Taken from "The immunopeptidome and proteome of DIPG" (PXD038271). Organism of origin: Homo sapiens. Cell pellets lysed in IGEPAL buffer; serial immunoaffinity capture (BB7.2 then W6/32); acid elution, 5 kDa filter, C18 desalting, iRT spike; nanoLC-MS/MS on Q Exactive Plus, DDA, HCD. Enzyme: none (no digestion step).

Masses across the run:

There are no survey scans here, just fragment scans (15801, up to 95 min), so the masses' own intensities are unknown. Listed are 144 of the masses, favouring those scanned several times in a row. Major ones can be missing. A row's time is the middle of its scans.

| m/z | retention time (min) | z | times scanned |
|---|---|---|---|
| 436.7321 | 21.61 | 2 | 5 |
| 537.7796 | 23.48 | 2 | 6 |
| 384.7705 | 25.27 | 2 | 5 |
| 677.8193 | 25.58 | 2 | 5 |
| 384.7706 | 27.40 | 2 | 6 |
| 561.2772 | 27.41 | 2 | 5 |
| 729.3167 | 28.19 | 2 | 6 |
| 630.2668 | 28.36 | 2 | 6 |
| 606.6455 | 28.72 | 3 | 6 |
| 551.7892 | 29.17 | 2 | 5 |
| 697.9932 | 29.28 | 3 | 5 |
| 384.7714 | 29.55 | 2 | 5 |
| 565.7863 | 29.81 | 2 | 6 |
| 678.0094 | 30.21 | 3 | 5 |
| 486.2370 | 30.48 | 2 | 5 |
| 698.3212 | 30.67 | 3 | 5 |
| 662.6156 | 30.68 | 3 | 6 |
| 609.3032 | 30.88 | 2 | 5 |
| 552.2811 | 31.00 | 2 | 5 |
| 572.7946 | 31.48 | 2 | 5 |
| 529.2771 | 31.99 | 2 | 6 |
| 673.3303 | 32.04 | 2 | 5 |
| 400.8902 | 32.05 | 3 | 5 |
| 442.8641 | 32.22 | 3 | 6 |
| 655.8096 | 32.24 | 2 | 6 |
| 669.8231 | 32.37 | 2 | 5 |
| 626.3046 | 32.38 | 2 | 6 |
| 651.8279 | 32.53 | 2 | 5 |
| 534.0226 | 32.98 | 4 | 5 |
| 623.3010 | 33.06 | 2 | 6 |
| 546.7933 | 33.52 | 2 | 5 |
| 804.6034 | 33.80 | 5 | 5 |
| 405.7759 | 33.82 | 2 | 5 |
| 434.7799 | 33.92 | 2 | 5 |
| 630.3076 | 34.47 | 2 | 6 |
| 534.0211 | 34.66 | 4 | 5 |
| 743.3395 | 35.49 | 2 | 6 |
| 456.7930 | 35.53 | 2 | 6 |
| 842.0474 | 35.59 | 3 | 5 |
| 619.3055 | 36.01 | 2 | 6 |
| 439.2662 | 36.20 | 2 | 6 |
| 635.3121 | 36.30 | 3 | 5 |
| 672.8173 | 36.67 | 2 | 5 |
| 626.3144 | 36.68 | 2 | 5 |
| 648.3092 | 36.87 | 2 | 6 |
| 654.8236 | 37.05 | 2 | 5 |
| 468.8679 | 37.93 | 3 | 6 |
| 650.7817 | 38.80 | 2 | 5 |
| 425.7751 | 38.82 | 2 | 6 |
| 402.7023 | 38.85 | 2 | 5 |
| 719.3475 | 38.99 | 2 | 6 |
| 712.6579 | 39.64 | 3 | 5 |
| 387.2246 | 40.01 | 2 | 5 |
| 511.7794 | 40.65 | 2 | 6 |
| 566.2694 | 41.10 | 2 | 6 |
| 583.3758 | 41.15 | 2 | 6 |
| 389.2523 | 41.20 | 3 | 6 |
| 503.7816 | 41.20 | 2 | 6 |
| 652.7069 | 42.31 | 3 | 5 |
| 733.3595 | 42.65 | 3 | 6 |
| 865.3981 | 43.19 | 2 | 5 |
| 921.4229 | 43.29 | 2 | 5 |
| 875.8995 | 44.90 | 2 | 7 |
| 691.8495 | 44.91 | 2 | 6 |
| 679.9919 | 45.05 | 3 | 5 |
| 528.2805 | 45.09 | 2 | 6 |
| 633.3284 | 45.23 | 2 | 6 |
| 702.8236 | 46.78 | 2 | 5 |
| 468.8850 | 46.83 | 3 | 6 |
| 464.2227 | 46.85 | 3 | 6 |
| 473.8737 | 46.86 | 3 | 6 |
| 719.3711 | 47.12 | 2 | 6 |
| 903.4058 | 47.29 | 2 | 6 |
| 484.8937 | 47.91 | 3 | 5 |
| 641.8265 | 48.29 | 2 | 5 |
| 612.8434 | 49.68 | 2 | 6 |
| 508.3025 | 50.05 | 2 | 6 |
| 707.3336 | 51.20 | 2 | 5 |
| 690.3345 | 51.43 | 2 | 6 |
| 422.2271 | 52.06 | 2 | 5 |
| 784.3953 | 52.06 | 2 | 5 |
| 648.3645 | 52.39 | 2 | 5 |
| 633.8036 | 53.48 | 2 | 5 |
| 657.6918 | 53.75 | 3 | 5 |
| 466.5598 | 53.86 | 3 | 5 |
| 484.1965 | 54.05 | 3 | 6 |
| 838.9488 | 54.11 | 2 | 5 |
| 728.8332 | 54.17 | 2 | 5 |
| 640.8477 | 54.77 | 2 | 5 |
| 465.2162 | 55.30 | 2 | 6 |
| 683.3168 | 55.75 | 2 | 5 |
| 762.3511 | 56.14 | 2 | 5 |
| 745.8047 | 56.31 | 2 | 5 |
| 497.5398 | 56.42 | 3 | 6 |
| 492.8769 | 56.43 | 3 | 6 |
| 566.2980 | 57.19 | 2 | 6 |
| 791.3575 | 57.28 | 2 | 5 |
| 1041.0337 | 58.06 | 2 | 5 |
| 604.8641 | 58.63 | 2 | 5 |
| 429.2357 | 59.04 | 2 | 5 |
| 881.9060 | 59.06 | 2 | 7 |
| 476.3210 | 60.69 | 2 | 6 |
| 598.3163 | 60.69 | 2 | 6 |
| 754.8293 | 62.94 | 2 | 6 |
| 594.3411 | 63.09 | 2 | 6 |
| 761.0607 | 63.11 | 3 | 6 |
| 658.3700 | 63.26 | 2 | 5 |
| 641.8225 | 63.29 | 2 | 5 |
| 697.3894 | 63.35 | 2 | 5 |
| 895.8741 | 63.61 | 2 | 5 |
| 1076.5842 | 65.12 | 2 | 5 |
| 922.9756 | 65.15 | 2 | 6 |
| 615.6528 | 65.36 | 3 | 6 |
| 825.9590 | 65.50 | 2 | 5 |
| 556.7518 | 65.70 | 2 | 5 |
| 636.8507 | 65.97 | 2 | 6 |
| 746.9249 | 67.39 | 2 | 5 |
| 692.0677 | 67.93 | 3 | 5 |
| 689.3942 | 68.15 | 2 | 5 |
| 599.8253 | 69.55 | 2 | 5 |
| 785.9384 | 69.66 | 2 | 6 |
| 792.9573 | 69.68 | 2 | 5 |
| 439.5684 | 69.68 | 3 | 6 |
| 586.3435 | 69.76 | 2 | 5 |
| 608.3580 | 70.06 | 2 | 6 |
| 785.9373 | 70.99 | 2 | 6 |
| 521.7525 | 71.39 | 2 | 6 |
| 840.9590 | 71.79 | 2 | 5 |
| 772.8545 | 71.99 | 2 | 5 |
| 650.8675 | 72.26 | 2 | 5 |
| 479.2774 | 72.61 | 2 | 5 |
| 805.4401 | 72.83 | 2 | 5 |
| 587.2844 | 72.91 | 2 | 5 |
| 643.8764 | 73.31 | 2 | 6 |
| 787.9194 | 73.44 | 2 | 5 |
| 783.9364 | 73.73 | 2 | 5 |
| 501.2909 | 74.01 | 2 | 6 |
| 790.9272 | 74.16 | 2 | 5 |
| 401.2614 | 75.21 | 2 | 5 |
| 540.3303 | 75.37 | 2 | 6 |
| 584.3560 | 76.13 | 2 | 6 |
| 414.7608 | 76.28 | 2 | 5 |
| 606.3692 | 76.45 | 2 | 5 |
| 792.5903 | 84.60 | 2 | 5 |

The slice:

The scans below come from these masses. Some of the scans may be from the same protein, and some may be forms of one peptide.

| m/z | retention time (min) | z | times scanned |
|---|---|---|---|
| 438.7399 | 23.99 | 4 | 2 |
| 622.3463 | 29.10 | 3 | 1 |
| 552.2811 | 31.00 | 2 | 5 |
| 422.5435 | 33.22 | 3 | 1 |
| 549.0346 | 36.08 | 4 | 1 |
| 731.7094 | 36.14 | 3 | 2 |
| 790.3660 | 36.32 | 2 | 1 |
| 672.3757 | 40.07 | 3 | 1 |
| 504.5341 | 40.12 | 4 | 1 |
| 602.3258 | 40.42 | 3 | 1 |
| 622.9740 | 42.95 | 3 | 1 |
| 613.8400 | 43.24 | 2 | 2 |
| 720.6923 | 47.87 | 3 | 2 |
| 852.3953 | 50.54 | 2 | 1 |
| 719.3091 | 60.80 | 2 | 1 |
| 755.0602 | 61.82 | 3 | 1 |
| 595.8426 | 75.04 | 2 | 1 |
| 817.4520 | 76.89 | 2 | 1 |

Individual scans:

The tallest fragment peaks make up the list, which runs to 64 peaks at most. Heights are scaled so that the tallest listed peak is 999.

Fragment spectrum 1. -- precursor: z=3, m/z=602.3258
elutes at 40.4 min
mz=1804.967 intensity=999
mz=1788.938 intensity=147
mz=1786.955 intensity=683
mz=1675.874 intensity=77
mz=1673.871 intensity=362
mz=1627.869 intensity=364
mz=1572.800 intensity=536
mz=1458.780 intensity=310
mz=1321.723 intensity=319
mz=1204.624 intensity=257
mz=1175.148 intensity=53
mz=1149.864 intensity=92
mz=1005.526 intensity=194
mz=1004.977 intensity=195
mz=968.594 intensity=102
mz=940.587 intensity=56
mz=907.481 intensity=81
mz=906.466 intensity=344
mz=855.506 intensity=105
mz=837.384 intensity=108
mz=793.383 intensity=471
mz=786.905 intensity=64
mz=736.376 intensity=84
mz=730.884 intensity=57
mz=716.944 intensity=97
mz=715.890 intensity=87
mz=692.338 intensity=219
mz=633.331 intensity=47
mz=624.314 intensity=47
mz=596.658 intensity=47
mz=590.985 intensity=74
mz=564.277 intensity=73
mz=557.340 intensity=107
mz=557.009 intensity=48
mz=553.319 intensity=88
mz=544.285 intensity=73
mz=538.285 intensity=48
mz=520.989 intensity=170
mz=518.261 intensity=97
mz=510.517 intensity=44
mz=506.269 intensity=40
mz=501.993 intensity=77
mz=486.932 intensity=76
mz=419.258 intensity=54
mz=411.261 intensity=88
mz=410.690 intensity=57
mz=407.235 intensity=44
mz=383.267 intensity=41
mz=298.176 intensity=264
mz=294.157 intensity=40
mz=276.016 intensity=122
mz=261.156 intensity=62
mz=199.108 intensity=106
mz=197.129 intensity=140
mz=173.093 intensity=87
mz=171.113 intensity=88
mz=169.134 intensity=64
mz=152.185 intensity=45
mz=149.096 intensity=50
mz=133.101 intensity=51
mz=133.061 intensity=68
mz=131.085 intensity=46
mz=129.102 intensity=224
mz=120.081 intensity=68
Matches:
* LRTSVIQGIHTDHNTL 99%
What each peak is:
- 837.384: y7
- 557.340: b5
- 855.506: b8
- 968.594: b9
- 553.319: b10²⁺
- 1321.723: b12
- 1458.780: b13
- 786.905: b14²⁺
- 1673.871: b15
- 940.587: a9
- 596.658: precursor-NH3³⁺
- 1804.967: precursor

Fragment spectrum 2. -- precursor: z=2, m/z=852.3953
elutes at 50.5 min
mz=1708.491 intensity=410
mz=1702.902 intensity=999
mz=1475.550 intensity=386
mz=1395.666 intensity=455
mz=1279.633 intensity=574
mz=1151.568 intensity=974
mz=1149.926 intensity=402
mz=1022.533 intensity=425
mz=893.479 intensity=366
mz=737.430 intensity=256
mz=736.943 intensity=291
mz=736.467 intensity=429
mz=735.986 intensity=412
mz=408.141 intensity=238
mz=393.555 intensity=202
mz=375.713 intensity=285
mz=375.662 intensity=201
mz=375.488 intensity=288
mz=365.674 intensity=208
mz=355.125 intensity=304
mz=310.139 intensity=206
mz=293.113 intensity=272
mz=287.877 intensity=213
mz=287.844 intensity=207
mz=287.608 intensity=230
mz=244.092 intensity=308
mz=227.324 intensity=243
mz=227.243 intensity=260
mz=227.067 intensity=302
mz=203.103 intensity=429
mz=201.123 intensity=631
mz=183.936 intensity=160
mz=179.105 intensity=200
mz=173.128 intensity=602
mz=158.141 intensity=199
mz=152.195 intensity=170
Matches:
* SLLSGLHGQEEQDQY 90%
What each peak is:
- 310.139: y2
- 201.123: b2
- 893.479: b9
- 1022.533: b10
- 1151.568: b11
- 1279.633: b12
- 293.113: y2-NH3
- 408.141: y3-NH3
- 173.128: a2

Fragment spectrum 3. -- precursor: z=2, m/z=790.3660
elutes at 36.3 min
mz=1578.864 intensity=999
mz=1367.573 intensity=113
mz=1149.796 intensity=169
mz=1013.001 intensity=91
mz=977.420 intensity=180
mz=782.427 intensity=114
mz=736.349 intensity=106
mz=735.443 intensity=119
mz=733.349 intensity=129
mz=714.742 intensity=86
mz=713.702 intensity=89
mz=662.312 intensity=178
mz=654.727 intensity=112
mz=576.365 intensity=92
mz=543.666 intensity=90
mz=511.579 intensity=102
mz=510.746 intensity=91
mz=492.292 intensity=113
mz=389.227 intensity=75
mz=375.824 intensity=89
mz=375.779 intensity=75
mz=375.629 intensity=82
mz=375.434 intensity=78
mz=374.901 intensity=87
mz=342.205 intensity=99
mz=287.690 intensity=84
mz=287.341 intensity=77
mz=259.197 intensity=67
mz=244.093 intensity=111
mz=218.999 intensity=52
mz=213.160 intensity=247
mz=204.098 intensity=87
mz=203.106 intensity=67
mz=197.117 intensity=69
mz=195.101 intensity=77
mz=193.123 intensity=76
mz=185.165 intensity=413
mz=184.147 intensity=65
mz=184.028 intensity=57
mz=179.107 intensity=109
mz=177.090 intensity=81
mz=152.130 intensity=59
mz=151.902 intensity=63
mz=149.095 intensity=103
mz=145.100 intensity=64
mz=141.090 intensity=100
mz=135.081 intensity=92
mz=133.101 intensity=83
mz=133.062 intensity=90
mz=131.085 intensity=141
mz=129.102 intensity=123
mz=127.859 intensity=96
Matches:
* LVENFDEASKNEAN 99%
What each peak is:
- 133.062: y1
- 204.098: y2
- 662.312: y6
- 733.349: y7
- 977.420: y9
- 1367.573: y12
- 213.160: b2
- 342.205: b3
- 185.165: a2

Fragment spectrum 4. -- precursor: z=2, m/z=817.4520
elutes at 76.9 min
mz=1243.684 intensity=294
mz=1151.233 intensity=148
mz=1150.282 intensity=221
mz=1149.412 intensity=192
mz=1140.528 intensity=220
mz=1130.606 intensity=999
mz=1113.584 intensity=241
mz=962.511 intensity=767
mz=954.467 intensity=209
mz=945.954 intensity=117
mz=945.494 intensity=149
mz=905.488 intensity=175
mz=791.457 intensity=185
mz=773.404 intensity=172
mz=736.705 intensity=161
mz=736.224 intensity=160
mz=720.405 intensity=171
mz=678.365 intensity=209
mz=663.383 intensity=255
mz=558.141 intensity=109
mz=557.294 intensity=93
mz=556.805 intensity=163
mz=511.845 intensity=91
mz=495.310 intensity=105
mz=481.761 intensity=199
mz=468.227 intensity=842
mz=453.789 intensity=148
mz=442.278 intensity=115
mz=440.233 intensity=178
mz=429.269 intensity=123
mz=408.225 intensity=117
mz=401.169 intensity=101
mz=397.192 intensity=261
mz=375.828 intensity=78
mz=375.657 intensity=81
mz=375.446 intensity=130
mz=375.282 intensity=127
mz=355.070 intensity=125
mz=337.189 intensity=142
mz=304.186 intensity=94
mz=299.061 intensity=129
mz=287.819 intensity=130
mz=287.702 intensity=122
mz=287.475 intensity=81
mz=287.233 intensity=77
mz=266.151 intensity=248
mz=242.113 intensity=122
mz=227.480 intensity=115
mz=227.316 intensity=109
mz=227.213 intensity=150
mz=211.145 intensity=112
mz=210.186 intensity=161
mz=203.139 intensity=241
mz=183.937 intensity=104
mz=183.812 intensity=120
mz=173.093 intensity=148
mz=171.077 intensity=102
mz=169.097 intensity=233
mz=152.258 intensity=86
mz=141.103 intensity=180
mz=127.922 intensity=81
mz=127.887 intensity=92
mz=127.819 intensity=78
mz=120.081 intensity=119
Matches:
* APPAMPLLNGPALSTAL 99%
What each peak is:
- 203.139: y2
- 304.186: y3
- 169.097: b2
- 266.151: b3
- 337.189: b4
- 468.227: b5
- 678.365: b7
- 791.457: b8
- 905.488: b9
- 962.511: b10
- 1130.606: b12
- 1243.684: b13
- 945.494: b10-NH3
- 1113.584: b12-NH3
- 141.103: a2
- 440.233: a5
- 173.093: int. TA
- 211.145: int. PL
- 397.192: int. PPAM

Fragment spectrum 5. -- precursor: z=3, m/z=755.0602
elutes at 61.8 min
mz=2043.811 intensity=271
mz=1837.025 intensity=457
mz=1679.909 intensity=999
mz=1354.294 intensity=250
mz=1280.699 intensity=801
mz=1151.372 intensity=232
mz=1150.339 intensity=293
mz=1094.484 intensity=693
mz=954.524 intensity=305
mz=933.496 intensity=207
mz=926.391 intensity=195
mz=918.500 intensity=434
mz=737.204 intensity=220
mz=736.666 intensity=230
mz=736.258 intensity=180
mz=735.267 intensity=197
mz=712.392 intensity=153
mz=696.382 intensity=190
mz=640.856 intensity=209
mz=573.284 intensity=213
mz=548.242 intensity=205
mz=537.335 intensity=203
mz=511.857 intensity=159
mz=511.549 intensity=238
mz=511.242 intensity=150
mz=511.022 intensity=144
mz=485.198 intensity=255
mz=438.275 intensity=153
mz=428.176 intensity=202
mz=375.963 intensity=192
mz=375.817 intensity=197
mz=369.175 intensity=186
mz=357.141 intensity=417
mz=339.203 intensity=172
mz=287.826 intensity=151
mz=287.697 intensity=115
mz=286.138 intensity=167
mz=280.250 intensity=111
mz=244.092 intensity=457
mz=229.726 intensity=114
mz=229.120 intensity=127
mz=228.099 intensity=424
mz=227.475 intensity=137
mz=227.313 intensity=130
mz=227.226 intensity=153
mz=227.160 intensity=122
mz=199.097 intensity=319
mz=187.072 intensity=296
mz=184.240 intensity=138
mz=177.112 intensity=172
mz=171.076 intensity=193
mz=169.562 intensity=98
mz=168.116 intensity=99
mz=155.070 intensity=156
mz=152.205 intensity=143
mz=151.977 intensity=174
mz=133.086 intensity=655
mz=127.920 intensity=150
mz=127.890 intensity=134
Matches:
* [Acetyl]-AGGEAGVTLGQPHLSRQDLTTL 90%
What each peak is:
- 933.496: y8
- 1280.699: y11
- 640.856: y11²⁺
- 1679.909: y15
- 918.500: y17²⁺
- 171.076: b2
- 228.099: b3
- 357.141: b4
- 428.176: b5
- 485.198: b6
- 244.092: int. GGE

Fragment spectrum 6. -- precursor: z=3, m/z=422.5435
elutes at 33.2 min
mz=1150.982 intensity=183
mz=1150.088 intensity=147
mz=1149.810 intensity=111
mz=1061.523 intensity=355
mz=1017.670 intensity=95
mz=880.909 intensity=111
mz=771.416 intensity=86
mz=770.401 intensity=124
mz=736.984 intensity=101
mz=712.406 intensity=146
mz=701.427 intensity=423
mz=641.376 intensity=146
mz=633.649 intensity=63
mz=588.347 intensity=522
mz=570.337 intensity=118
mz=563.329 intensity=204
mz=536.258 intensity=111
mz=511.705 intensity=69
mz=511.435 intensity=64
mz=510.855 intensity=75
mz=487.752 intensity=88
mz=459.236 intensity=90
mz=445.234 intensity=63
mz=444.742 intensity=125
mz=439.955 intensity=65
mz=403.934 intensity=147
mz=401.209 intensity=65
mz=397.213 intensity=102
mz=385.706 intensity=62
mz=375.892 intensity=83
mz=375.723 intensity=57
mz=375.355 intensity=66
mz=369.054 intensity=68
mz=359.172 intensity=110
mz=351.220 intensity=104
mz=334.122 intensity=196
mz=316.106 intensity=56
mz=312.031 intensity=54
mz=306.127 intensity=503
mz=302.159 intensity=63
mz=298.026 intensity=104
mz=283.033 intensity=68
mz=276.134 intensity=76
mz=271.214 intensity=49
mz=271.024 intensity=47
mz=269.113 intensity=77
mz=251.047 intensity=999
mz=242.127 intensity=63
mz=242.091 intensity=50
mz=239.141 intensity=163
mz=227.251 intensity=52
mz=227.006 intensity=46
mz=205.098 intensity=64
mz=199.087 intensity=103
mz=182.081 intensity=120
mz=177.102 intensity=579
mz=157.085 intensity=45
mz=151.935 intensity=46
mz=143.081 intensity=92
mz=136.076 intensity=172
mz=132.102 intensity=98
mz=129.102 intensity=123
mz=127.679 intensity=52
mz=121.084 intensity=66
Matches:
* GFSGFGSTKKSY 99%
What each peak is:
- 182.081: y1
- 269.113: y2
- 397.213: y3
- 770.401: y7
- 385.706: y7²⁺
- 459.236: y8²⁺
- 487.752: y9²⁺
- 1061.523: y10
- 205.098: b2
- 177.102: a2
- 136.076: imm. Y

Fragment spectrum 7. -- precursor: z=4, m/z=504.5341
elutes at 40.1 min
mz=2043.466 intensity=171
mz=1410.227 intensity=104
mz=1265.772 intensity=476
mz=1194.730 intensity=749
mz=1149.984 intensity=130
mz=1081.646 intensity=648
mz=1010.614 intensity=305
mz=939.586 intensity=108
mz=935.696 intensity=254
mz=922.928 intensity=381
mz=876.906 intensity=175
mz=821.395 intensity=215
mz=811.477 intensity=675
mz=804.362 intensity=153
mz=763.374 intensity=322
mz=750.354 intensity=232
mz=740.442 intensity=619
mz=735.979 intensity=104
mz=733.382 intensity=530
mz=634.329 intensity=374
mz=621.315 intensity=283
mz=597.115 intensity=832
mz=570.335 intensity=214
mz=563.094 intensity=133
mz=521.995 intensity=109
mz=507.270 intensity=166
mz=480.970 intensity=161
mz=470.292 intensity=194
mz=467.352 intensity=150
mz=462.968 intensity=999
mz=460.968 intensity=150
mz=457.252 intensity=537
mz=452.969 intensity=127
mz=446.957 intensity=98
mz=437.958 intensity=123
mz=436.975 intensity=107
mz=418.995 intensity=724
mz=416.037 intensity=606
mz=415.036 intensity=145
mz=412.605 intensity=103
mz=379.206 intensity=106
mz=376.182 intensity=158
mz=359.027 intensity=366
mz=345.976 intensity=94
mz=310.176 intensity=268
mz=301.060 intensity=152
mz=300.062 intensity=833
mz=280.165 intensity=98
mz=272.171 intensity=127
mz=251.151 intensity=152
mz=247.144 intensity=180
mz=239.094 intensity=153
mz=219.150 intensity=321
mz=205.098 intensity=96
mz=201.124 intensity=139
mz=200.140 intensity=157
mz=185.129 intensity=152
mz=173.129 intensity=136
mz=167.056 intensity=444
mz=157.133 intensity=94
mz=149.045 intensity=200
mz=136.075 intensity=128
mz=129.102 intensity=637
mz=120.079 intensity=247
Matches:
* HIQQNEALAAKAGLLGQPR 99%
What each peak is:
- 272.171: y2
- 457.252: y4
- 570.335: y5
- 740.442: y7
- 811.477: y8
- 939.586: y9
- 470.292: y9²⁺
- 1010.614: y10
- 1081.646: y11
- 1194.730: y12
- 1265.772: y13
- 251.151: b2
- 379.206: b3
- 507.270: b4
- 621.315: b5
- 750.354: b6
- 821.395: b7
- 804.362: b7-NH3

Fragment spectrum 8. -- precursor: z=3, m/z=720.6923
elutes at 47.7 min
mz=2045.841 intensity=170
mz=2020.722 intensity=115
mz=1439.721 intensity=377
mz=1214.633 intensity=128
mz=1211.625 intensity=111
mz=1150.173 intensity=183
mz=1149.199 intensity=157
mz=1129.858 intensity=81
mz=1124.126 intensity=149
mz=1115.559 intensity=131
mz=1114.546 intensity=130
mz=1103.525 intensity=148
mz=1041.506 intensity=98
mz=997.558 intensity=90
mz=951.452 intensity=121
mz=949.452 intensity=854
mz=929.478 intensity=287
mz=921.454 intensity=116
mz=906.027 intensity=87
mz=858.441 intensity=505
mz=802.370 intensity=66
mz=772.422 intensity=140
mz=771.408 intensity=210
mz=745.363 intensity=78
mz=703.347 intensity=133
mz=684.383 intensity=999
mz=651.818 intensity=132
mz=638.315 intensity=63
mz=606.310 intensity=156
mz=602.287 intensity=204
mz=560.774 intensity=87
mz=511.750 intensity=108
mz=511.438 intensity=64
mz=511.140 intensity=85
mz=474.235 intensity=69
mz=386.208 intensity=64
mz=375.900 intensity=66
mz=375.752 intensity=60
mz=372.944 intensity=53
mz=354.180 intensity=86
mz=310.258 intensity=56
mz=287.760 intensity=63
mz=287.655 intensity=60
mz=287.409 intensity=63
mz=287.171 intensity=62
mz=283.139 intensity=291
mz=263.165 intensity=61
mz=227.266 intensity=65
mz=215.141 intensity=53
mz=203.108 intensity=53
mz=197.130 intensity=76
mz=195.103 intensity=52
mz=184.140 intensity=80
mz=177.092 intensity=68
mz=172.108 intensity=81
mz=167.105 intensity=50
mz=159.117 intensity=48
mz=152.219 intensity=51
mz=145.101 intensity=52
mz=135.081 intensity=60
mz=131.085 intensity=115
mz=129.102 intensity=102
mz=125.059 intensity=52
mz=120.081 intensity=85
Matches:
* SGPFREAGFPGQASSPLGRANG 90%
What each peak is:
- 474.235: y5
- 684.383: y7
- 771.408: y8
- 386.208: y8²⁺
- 858.441: y9
- 929.478: y10
- 1114.546: y12
- 606.310: y13²⁺
- 745.363: b7
- 949.452: b9
- 1103.525: b11
- 651.818: b13²⁺
- 921.454: a9
- 283.139: int. PGQ
- 354.180: int. PGQA
- 120.081: imm. F
- 1115.559: y12 13C

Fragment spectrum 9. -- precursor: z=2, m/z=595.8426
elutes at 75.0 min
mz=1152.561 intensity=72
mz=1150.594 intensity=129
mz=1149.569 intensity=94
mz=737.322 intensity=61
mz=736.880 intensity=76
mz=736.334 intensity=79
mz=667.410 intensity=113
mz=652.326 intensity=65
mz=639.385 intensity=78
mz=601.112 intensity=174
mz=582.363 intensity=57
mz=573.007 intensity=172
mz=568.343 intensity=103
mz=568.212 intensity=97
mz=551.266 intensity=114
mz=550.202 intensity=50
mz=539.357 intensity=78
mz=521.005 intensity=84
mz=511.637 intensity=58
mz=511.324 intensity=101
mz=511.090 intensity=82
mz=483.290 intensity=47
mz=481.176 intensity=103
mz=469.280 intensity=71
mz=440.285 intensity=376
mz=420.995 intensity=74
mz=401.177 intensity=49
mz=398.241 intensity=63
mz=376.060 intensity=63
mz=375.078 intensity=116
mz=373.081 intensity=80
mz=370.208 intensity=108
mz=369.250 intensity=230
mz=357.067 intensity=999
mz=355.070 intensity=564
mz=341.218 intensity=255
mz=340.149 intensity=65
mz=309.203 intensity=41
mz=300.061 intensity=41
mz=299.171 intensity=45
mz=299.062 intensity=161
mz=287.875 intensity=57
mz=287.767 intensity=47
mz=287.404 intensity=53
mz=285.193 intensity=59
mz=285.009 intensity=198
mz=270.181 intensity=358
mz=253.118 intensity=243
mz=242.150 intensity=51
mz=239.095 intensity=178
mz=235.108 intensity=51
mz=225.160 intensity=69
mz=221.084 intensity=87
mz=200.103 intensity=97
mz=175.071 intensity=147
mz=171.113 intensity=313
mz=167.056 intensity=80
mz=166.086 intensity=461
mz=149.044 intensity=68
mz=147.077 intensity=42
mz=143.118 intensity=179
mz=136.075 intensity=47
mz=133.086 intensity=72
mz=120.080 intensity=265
Matches:
* AVVVAVAGAISSF 99%
What each peak is:
- 166.086: y1
- 253.118: y2
- 340.149: y3
- 652.326: y7
- 171.113: b2
- 270.181: b3
- 369.250: b4
- 440.285: b5
- 539.357: b6
- 667.410: b8
- 235.108: y2-H2O
- 143.118: a2
- 200.103: int. AGA
- 242.150: int. AVA
- 299.171: int. AVAG
- 341.218: int. VAVA
- 120.080: imm. F

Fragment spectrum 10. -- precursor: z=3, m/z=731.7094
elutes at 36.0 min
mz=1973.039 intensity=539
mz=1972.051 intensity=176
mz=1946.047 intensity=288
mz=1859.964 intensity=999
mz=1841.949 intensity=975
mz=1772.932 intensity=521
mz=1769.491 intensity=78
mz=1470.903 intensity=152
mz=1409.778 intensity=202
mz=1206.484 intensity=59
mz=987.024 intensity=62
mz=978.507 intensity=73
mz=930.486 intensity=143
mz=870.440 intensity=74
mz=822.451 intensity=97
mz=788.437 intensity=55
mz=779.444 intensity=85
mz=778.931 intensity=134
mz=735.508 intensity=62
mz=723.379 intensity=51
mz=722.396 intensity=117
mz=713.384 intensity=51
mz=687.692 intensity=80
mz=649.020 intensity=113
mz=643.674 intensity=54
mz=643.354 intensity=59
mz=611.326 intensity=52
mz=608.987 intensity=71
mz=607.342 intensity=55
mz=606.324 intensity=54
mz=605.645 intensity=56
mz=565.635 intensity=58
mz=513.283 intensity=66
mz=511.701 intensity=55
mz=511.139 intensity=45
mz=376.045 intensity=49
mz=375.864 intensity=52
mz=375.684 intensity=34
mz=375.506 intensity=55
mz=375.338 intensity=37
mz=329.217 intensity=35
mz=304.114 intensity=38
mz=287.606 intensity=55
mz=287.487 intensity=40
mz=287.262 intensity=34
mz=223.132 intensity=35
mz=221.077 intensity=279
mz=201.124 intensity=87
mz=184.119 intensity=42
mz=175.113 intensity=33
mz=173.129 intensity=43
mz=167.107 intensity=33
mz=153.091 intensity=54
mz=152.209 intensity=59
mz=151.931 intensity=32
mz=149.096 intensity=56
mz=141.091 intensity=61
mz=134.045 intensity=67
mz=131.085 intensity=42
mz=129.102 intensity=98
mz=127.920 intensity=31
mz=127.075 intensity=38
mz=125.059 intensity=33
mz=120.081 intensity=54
Matches:
* NRLEQTQKSKPVFSESLSD 99%
What each peak is:
- 134.045: y1
- 221.077: y2
- 513.283: b4
- 870.440: b7
- 607.342: b10²⁺
- 1409.778: b12
- 778.931: b13²⁺
- 822.451: b14²⁺
- 1772.932: b15
- 1859.964: b16
- 930.486: b16²⁺
- 1973.039: b17
- 987.024: b17²⁺
- 127.075: b2-H2O²⁺
- 1841.949: b16-H2O
- 978.507: b17-NH3²⁺
- 173.129: int. SL-CO
- 201.124: int. SL
- 304.114: int. SES
- 120.081: imm. F

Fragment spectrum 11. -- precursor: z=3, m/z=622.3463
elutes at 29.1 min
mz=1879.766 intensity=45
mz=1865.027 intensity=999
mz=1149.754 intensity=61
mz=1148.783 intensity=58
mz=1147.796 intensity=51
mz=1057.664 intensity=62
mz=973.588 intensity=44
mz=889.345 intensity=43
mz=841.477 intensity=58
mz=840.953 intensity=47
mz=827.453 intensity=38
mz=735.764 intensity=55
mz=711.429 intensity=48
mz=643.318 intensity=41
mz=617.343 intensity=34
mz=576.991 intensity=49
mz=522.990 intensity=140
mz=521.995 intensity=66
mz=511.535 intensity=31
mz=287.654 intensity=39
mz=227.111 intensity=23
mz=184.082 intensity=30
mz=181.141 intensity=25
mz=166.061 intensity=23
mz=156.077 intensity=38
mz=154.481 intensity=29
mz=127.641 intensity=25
Matches:
* LAGNRMLAQQAVKRTAH 90%
What each peak is:
- 156.077: y1
- 227.111: y2
- 711.429: y6
- 840.953: y15²⁺
- 827.453: b8
- 1865.027: precursor

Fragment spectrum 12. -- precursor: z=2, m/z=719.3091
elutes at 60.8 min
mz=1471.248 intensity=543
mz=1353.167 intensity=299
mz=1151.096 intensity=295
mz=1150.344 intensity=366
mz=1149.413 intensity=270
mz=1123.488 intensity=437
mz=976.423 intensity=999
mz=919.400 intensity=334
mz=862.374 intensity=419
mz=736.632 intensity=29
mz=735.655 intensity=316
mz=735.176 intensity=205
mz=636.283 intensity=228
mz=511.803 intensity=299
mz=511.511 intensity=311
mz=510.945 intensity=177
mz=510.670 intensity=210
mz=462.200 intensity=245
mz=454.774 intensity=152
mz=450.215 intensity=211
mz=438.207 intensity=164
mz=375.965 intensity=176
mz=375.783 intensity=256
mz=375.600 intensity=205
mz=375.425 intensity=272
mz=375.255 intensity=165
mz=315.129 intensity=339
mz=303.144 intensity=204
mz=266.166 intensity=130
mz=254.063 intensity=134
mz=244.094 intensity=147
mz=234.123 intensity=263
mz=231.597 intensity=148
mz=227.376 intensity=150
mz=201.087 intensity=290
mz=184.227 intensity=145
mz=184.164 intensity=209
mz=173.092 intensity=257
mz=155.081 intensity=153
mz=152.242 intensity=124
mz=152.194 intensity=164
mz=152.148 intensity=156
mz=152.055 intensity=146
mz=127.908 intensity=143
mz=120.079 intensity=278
Matches:
* AENFGGPEGEFHF 99%
What each peak is:
- 303.144: y2
- 450.215: y3
- 636.283: y5
- 862.374: y7
- 919.400: y8
- 976.423: y9
- 1123.488: y10
- 201.087: b2
- 315.129: b3
- 462.200: b4
- 173.092: a2
- 120.079: imm. F

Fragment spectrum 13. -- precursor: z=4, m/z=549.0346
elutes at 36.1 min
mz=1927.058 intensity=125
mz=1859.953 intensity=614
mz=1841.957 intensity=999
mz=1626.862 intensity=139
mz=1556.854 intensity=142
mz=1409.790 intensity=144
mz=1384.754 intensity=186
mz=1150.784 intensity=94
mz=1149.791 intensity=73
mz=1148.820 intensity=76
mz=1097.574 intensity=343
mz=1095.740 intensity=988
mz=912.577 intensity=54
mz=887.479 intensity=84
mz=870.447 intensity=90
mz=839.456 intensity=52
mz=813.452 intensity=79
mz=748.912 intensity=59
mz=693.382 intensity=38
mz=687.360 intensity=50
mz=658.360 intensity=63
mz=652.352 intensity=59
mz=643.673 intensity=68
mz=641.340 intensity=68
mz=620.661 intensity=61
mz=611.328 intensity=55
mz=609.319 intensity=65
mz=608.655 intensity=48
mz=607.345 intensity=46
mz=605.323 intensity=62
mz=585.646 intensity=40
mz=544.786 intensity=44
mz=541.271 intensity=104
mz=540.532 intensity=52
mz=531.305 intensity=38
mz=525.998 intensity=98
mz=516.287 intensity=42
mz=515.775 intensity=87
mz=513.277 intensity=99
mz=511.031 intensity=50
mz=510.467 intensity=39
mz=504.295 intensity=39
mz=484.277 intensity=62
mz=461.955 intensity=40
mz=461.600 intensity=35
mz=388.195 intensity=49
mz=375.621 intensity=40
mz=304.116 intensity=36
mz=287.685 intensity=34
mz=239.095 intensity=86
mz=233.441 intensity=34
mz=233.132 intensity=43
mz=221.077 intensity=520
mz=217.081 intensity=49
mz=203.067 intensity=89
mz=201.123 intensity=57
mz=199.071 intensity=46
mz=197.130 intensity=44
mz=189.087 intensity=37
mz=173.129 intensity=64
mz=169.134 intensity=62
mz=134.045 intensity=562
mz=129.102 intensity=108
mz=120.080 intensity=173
The same neutral mass as scan 10, in a different charge state and at about the same time. The peaks in common include scan 10's b4, b7, b10²⁺, b12, b16, y1 and y2.
Matches:
* NRLEQTQKSKPVFSESLSD 99%
What each peak is:
- 134.045: y1
- 221.077: y2
- 513.277: b4
- 641.340: b5
- 870.447: b7
- 607.345: b10²⁺
- 1409.790: b12
- 1556.854: b13
- 1859.953: b16
- 620.661: b16³⁺
- 658.360: b17³⁺
- 687.360: b18³⁺
- 203.067: y2-H2O
- 1626.862: b14-NH3
- 813.452: b14-H2O²⁺
- 1841.957: b16-H2O
- 544.786: precursor-NH3⁴⁺
- 169.134: int. PV-CO
- 173.129: int. SL-CO
- 189.087: int. SE-CO
- 197.130: int. PV
- 199.071: int. SE-H2O
- 201.123: int. SL
- 217.081: int. SE
- 304.116: int. SES
- 120.080: imm. F

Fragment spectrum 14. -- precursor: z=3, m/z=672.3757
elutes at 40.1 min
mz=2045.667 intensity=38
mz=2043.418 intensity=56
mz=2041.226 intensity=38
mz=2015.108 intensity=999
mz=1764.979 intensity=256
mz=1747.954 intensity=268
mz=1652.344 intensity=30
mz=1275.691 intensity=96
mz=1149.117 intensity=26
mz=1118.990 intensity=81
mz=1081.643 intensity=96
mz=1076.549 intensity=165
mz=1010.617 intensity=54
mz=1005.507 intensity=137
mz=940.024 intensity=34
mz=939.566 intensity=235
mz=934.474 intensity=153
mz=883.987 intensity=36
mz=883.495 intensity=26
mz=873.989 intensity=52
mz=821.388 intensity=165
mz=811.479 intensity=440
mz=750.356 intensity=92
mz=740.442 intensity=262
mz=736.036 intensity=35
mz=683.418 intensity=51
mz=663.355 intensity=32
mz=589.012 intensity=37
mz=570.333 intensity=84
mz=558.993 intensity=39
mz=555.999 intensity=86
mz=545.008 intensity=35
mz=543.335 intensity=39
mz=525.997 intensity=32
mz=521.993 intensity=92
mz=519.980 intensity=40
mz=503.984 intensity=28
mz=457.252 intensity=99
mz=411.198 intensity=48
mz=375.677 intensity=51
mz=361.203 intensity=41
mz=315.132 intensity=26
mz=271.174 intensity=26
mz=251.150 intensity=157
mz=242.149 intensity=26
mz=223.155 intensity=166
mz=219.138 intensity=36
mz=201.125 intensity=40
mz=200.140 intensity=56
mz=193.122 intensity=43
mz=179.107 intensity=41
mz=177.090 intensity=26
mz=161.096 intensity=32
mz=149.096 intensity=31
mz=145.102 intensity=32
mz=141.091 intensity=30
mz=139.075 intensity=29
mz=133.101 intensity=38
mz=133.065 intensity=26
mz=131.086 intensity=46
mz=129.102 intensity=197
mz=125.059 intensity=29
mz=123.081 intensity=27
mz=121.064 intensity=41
The same neutral mass as scan 7, at another charge and at about the same time. Recurring here: that scan's b7, y4, y5, y7, y8, y9, y10 and y11.
Matches:
* HIQQNEALAAKAGLLGQPR 99%
What each peak is:
- 457.252: y4
- 570.333: y5
- 683.418: y6
- 740.442: y7
- 811.479: y8
- 939.566: y9
- 1010.617: y10
- 1081.643: y11
- 1764.979: y17
- 251.150: b2
- 750.356: b6
- 375.677: b6²⁺
- 821.388: b7
- 411.198: b7²⁺
- 934.474: b8
- 1005.507: b9
- 1076.549: b10
- 1275.691: b12
- 1747.954: y17-NH3
- 873.989: y17-H2O²⁺
- 361.203: b3-H2O
- 223.155: a2
- 2015.108: precursor
- 200.140: int. AK
- 242.149: int. IQ
- 271.174: int. AAK
- 315.132: int. NEA

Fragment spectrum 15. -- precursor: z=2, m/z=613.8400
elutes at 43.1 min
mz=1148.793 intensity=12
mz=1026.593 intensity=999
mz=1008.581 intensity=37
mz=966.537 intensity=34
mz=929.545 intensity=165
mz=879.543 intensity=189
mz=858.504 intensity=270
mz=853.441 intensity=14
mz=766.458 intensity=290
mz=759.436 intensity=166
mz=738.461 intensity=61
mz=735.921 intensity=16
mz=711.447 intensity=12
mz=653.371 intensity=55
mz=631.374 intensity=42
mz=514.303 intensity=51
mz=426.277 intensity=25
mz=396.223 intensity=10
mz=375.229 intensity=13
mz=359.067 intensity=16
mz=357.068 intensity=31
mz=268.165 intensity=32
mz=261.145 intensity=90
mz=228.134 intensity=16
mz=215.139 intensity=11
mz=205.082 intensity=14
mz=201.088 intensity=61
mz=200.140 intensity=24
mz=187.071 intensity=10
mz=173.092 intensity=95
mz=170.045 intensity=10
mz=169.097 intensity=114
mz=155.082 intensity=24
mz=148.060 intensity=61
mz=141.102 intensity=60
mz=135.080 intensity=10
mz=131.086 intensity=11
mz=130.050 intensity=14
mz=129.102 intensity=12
Matches:
* AEPAVQRTLLE 99%
What each peak is:
- 148.060: y1
- 261.145: y2
- 631.374: y5
- 759.436: y6
- 858.504: y7
- 929.545: y8
- 1026.593: y9
- 201.088: b2
- 966.537: b9
- 130.050: y1-H2O
- 1008.581: y9-H2O
- 173.092: a2
- 141.102: int. PA-CO
- 169.097: int. PA
- 200.140: int. VQ-CO
- 215.139: int. TL
- 228.134: int. VQ
- 268.165: int. PAV
- 396.223: int. PAVQ
- 653.371: int. PAVQRT

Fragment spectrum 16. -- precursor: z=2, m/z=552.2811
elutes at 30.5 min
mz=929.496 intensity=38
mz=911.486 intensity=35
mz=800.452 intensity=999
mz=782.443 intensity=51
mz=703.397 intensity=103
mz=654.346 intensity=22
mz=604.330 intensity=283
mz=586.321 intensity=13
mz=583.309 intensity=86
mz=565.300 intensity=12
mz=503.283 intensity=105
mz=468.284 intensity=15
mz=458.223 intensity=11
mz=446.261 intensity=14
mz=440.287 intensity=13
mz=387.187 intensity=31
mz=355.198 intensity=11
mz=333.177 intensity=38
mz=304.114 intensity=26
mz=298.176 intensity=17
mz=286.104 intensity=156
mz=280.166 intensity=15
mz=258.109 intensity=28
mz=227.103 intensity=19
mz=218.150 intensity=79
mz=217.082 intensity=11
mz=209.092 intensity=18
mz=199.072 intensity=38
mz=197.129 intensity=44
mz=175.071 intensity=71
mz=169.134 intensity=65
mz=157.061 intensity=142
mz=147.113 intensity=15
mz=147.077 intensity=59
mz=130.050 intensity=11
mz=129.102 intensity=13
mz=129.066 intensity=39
Matches:
* SSEPVKETVQ 98%
What each peak is:
- 147.077: y1
- 604.330: y5
- 703.397: y6
- 800.452: y7
- 929.496: y8
- 175.071: b2
- 304.114: b3
- 129.066: y1-H2O
- 130.050: y1-NH3
- 458.223: y4-H2O
- 586.321: y5-H2O
- 782.443: y7-H2O
- 911.486: y8-H2O
- 157.061: b2-H2O
- 286.104: b3-H2O
- 169.134: int. PV-CO
- 197.129: int. PV
- 199.072: int. SE-H2O
- 209.092: int. EP-H2O
- 217.082: int. SE
- 227.103: int. EP

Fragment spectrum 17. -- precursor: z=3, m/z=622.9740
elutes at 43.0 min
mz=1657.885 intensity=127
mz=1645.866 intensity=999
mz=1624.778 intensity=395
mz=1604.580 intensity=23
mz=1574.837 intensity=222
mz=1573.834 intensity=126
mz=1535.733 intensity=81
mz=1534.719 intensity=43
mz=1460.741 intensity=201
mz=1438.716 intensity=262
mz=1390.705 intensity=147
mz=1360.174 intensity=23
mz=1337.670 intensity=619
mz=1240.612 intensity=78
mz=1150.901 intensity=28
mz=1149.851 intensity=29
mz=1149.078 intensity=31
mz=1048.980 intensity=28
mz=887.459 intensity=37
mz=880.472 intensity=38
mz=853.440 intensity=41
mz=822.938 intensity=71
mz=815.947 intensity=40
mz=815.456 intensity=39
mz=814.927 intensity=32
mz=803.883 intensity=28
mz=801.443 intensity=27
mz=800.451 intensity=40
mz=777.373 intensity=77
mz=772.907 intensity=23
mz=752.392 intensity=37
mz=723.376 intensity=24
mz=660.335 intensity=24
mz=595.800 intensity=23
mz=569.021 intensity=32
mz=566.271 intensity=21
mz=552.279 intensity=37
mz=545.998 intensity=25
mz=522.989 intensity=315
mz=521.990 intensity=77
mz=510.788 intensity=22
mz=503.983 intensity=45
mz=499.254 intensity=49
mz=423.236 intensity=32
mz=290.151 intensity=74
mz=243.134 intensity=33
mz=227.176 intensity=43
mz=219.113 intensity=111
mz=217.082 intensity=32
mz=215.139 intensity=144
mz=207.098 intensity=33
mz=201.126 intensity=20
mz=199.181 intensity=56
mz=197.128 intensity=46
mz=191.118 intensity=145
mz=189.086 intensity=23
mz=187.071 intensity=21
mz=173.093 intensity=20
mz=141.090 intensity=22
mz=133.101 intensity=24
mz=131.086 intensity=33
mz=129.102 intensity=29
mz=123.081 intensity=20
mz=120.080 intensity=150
Matches:
* EIADTPSGDKTSLETRF 99%
What each peak is:
- 423.236: y3
- 552.279: y4
- 752.392: y6
- 853.440: y7
- 1240.612: y11
- 1337.670: y12
- 1438.716: y13
- 777.373: y14²⁺
- 1624.778: y15
- 243.134: b2
- 660.335: y12-H2O²⁺
- 1535.733: y14-H2O
- 803.883: y15-H2O²⁺
- 215.139: a2
- 120.080: imm. F

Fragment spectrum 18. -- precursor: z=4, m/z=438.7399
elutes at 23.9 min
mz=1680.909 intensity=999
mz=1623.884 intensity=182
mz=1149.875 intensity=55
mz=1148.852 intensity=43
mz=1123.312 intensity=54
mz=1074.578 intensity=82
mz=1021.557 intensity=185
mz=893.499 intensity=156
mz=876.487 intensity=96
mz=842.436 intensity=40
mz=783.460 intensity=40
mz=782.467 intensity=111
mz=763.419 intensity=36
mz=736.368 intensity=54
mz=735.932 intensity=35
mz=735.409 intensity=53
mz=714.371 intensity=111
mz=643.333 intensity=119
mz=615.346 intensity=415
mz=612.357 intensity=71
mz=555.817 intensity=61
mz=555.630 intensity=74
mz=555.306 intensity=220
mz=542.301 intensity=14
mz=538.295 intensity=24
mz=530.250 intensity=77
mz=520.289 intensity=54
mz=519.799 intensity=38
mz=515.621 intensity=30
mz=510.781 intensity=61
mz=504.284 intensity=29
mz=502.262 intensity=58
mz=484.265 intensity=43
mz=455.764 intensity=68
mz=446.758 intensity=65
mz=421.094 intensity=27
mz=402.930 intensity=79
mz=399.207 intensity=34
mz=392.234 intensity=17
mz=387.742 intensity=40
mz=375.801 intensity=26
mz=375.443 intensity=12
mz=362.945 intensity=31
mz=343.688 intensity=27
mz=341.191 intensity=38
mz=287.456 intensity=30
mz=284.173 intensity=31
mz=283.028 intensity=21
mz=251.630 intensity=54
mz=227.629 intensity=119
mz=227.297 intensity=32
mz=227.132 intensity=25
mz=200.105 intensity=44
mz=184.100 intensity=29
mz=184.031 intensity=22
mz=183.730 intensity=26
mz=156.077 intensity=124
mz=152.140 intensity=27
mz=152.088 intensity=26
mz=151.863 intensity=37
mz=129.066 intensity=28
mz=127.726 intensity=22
Matches:
* AGNRMLAQQAVKRTAH 99%
What each peak is:
- 156.077: y1
- 484.265: y4
- 612.357: y5
- 782.467: y7
- 455.764: y8²⁺
- 519.799: y9²⁺
- 555.306: y10²⁺
- 1623.884: y14
- 1680.909: y15
- 129.066: b2
- 399.207: b4
- 200.105: b4²⁺
- 530.250: b5
- 643.333: b6
- 714.371: b7
- 842.436: b8
- 763.419: b14²⁺
- 893.499: y8-NH3
- 446.758: y8-H2O²⁺
- 1021.557: y9-NH3
- 510.781: y9-H2O²⁺

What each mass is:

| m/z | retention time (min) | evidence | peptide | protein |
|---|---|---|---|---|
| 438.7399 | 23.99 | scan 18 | AGNRMLAQQAVKRTAH | RPN2 |
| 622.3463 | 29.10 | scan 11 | LAGNRMLAQQAVKRTAH | RPN2 |
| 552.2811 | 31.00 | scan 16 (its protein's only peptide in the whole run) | SSEPVKETVQ | SCAF8 (rests on one peptide) |
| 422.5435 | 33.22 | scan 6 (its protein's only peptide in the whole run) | GFSGFGSTKKSY | ZMAT2 (rests on one peptide) |
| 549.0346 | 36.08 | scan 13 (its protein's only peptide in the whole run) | NRLEQTQKSKPVFSESLSD | TIMM8A (rests on one peptide) |
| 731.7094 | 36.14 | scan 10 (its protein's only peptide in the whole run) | NRLEQTQKSKPVFSESLSD | TIMM8A (rests on one peptide) |
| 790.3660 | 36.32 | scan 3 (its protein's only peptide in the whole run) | LVENFDEASKNEAN | BTF3 (or a close relative) (rests on one peptide) |
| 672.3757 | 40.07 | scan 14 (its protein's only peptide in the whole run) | HIQQNEALAAKAGLLGQPR | TIMM9 (rests on one peptide) |
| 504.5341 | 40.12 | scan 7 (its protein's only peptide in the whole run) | HIQQNEALAAKAGLLGQPR | TIMM9 (rests on one peptide) |
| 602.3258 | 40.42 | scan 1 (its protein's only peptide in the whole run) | LRTSVIQGIHTDHNTL | LYRM7 (rests on one peptide) |
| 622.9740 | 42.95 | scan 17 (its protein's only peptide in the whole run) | EIADTPSGDKTSLETRF | ANXA6 (rests on one peptide) |
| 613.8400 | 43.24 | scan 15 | AEPAVQRTLLE | CD99 |
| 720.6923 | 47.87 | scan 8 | SGPFREAGFPGQASSPLGRANG | COQ8A |
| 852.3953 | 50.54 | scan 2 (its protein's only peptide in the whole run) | SLLSGLHGQEEQDQY | B4GAT1 (rests on one peptide) |
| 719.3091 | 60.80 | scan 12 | AENFGGPEGEFHF | COQ8A |
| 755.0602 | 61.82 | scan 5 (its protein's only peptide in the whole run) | [Acetyl]-AGGEAGVTLGQPHLSRQDLTTL | EIF2S3B (or a close relative) (rests on one peptide) |
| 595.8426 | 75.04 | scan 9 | AVVVAVAGAISSF | CD99 |
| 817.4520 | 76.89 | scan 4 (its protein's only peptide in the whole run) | APPAMPLLNGPALSTAL | RAVER1 (rests on one peptide) |

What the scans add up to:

- Scans 8 and 12: 2 peptides of Atypical kinase COQ8A, mitochondrial (COQ8A, Q8NI60). These scans cover residues 69-81 and 122-143 of its 647 residues.
- Scans 9 and 15: 2 peptides of CD99 antigen (CD99, P14209). These scans cover residues 133-145 and 174-184 of its 185 residues.
- Scans 11 and 18: 2 peptides of Dolichyl-diphosphooligosaccharide--protein glycosyltransferase subunit 2 (RPN2, P04844). These scans cover residues 615-631 of its 631 residues.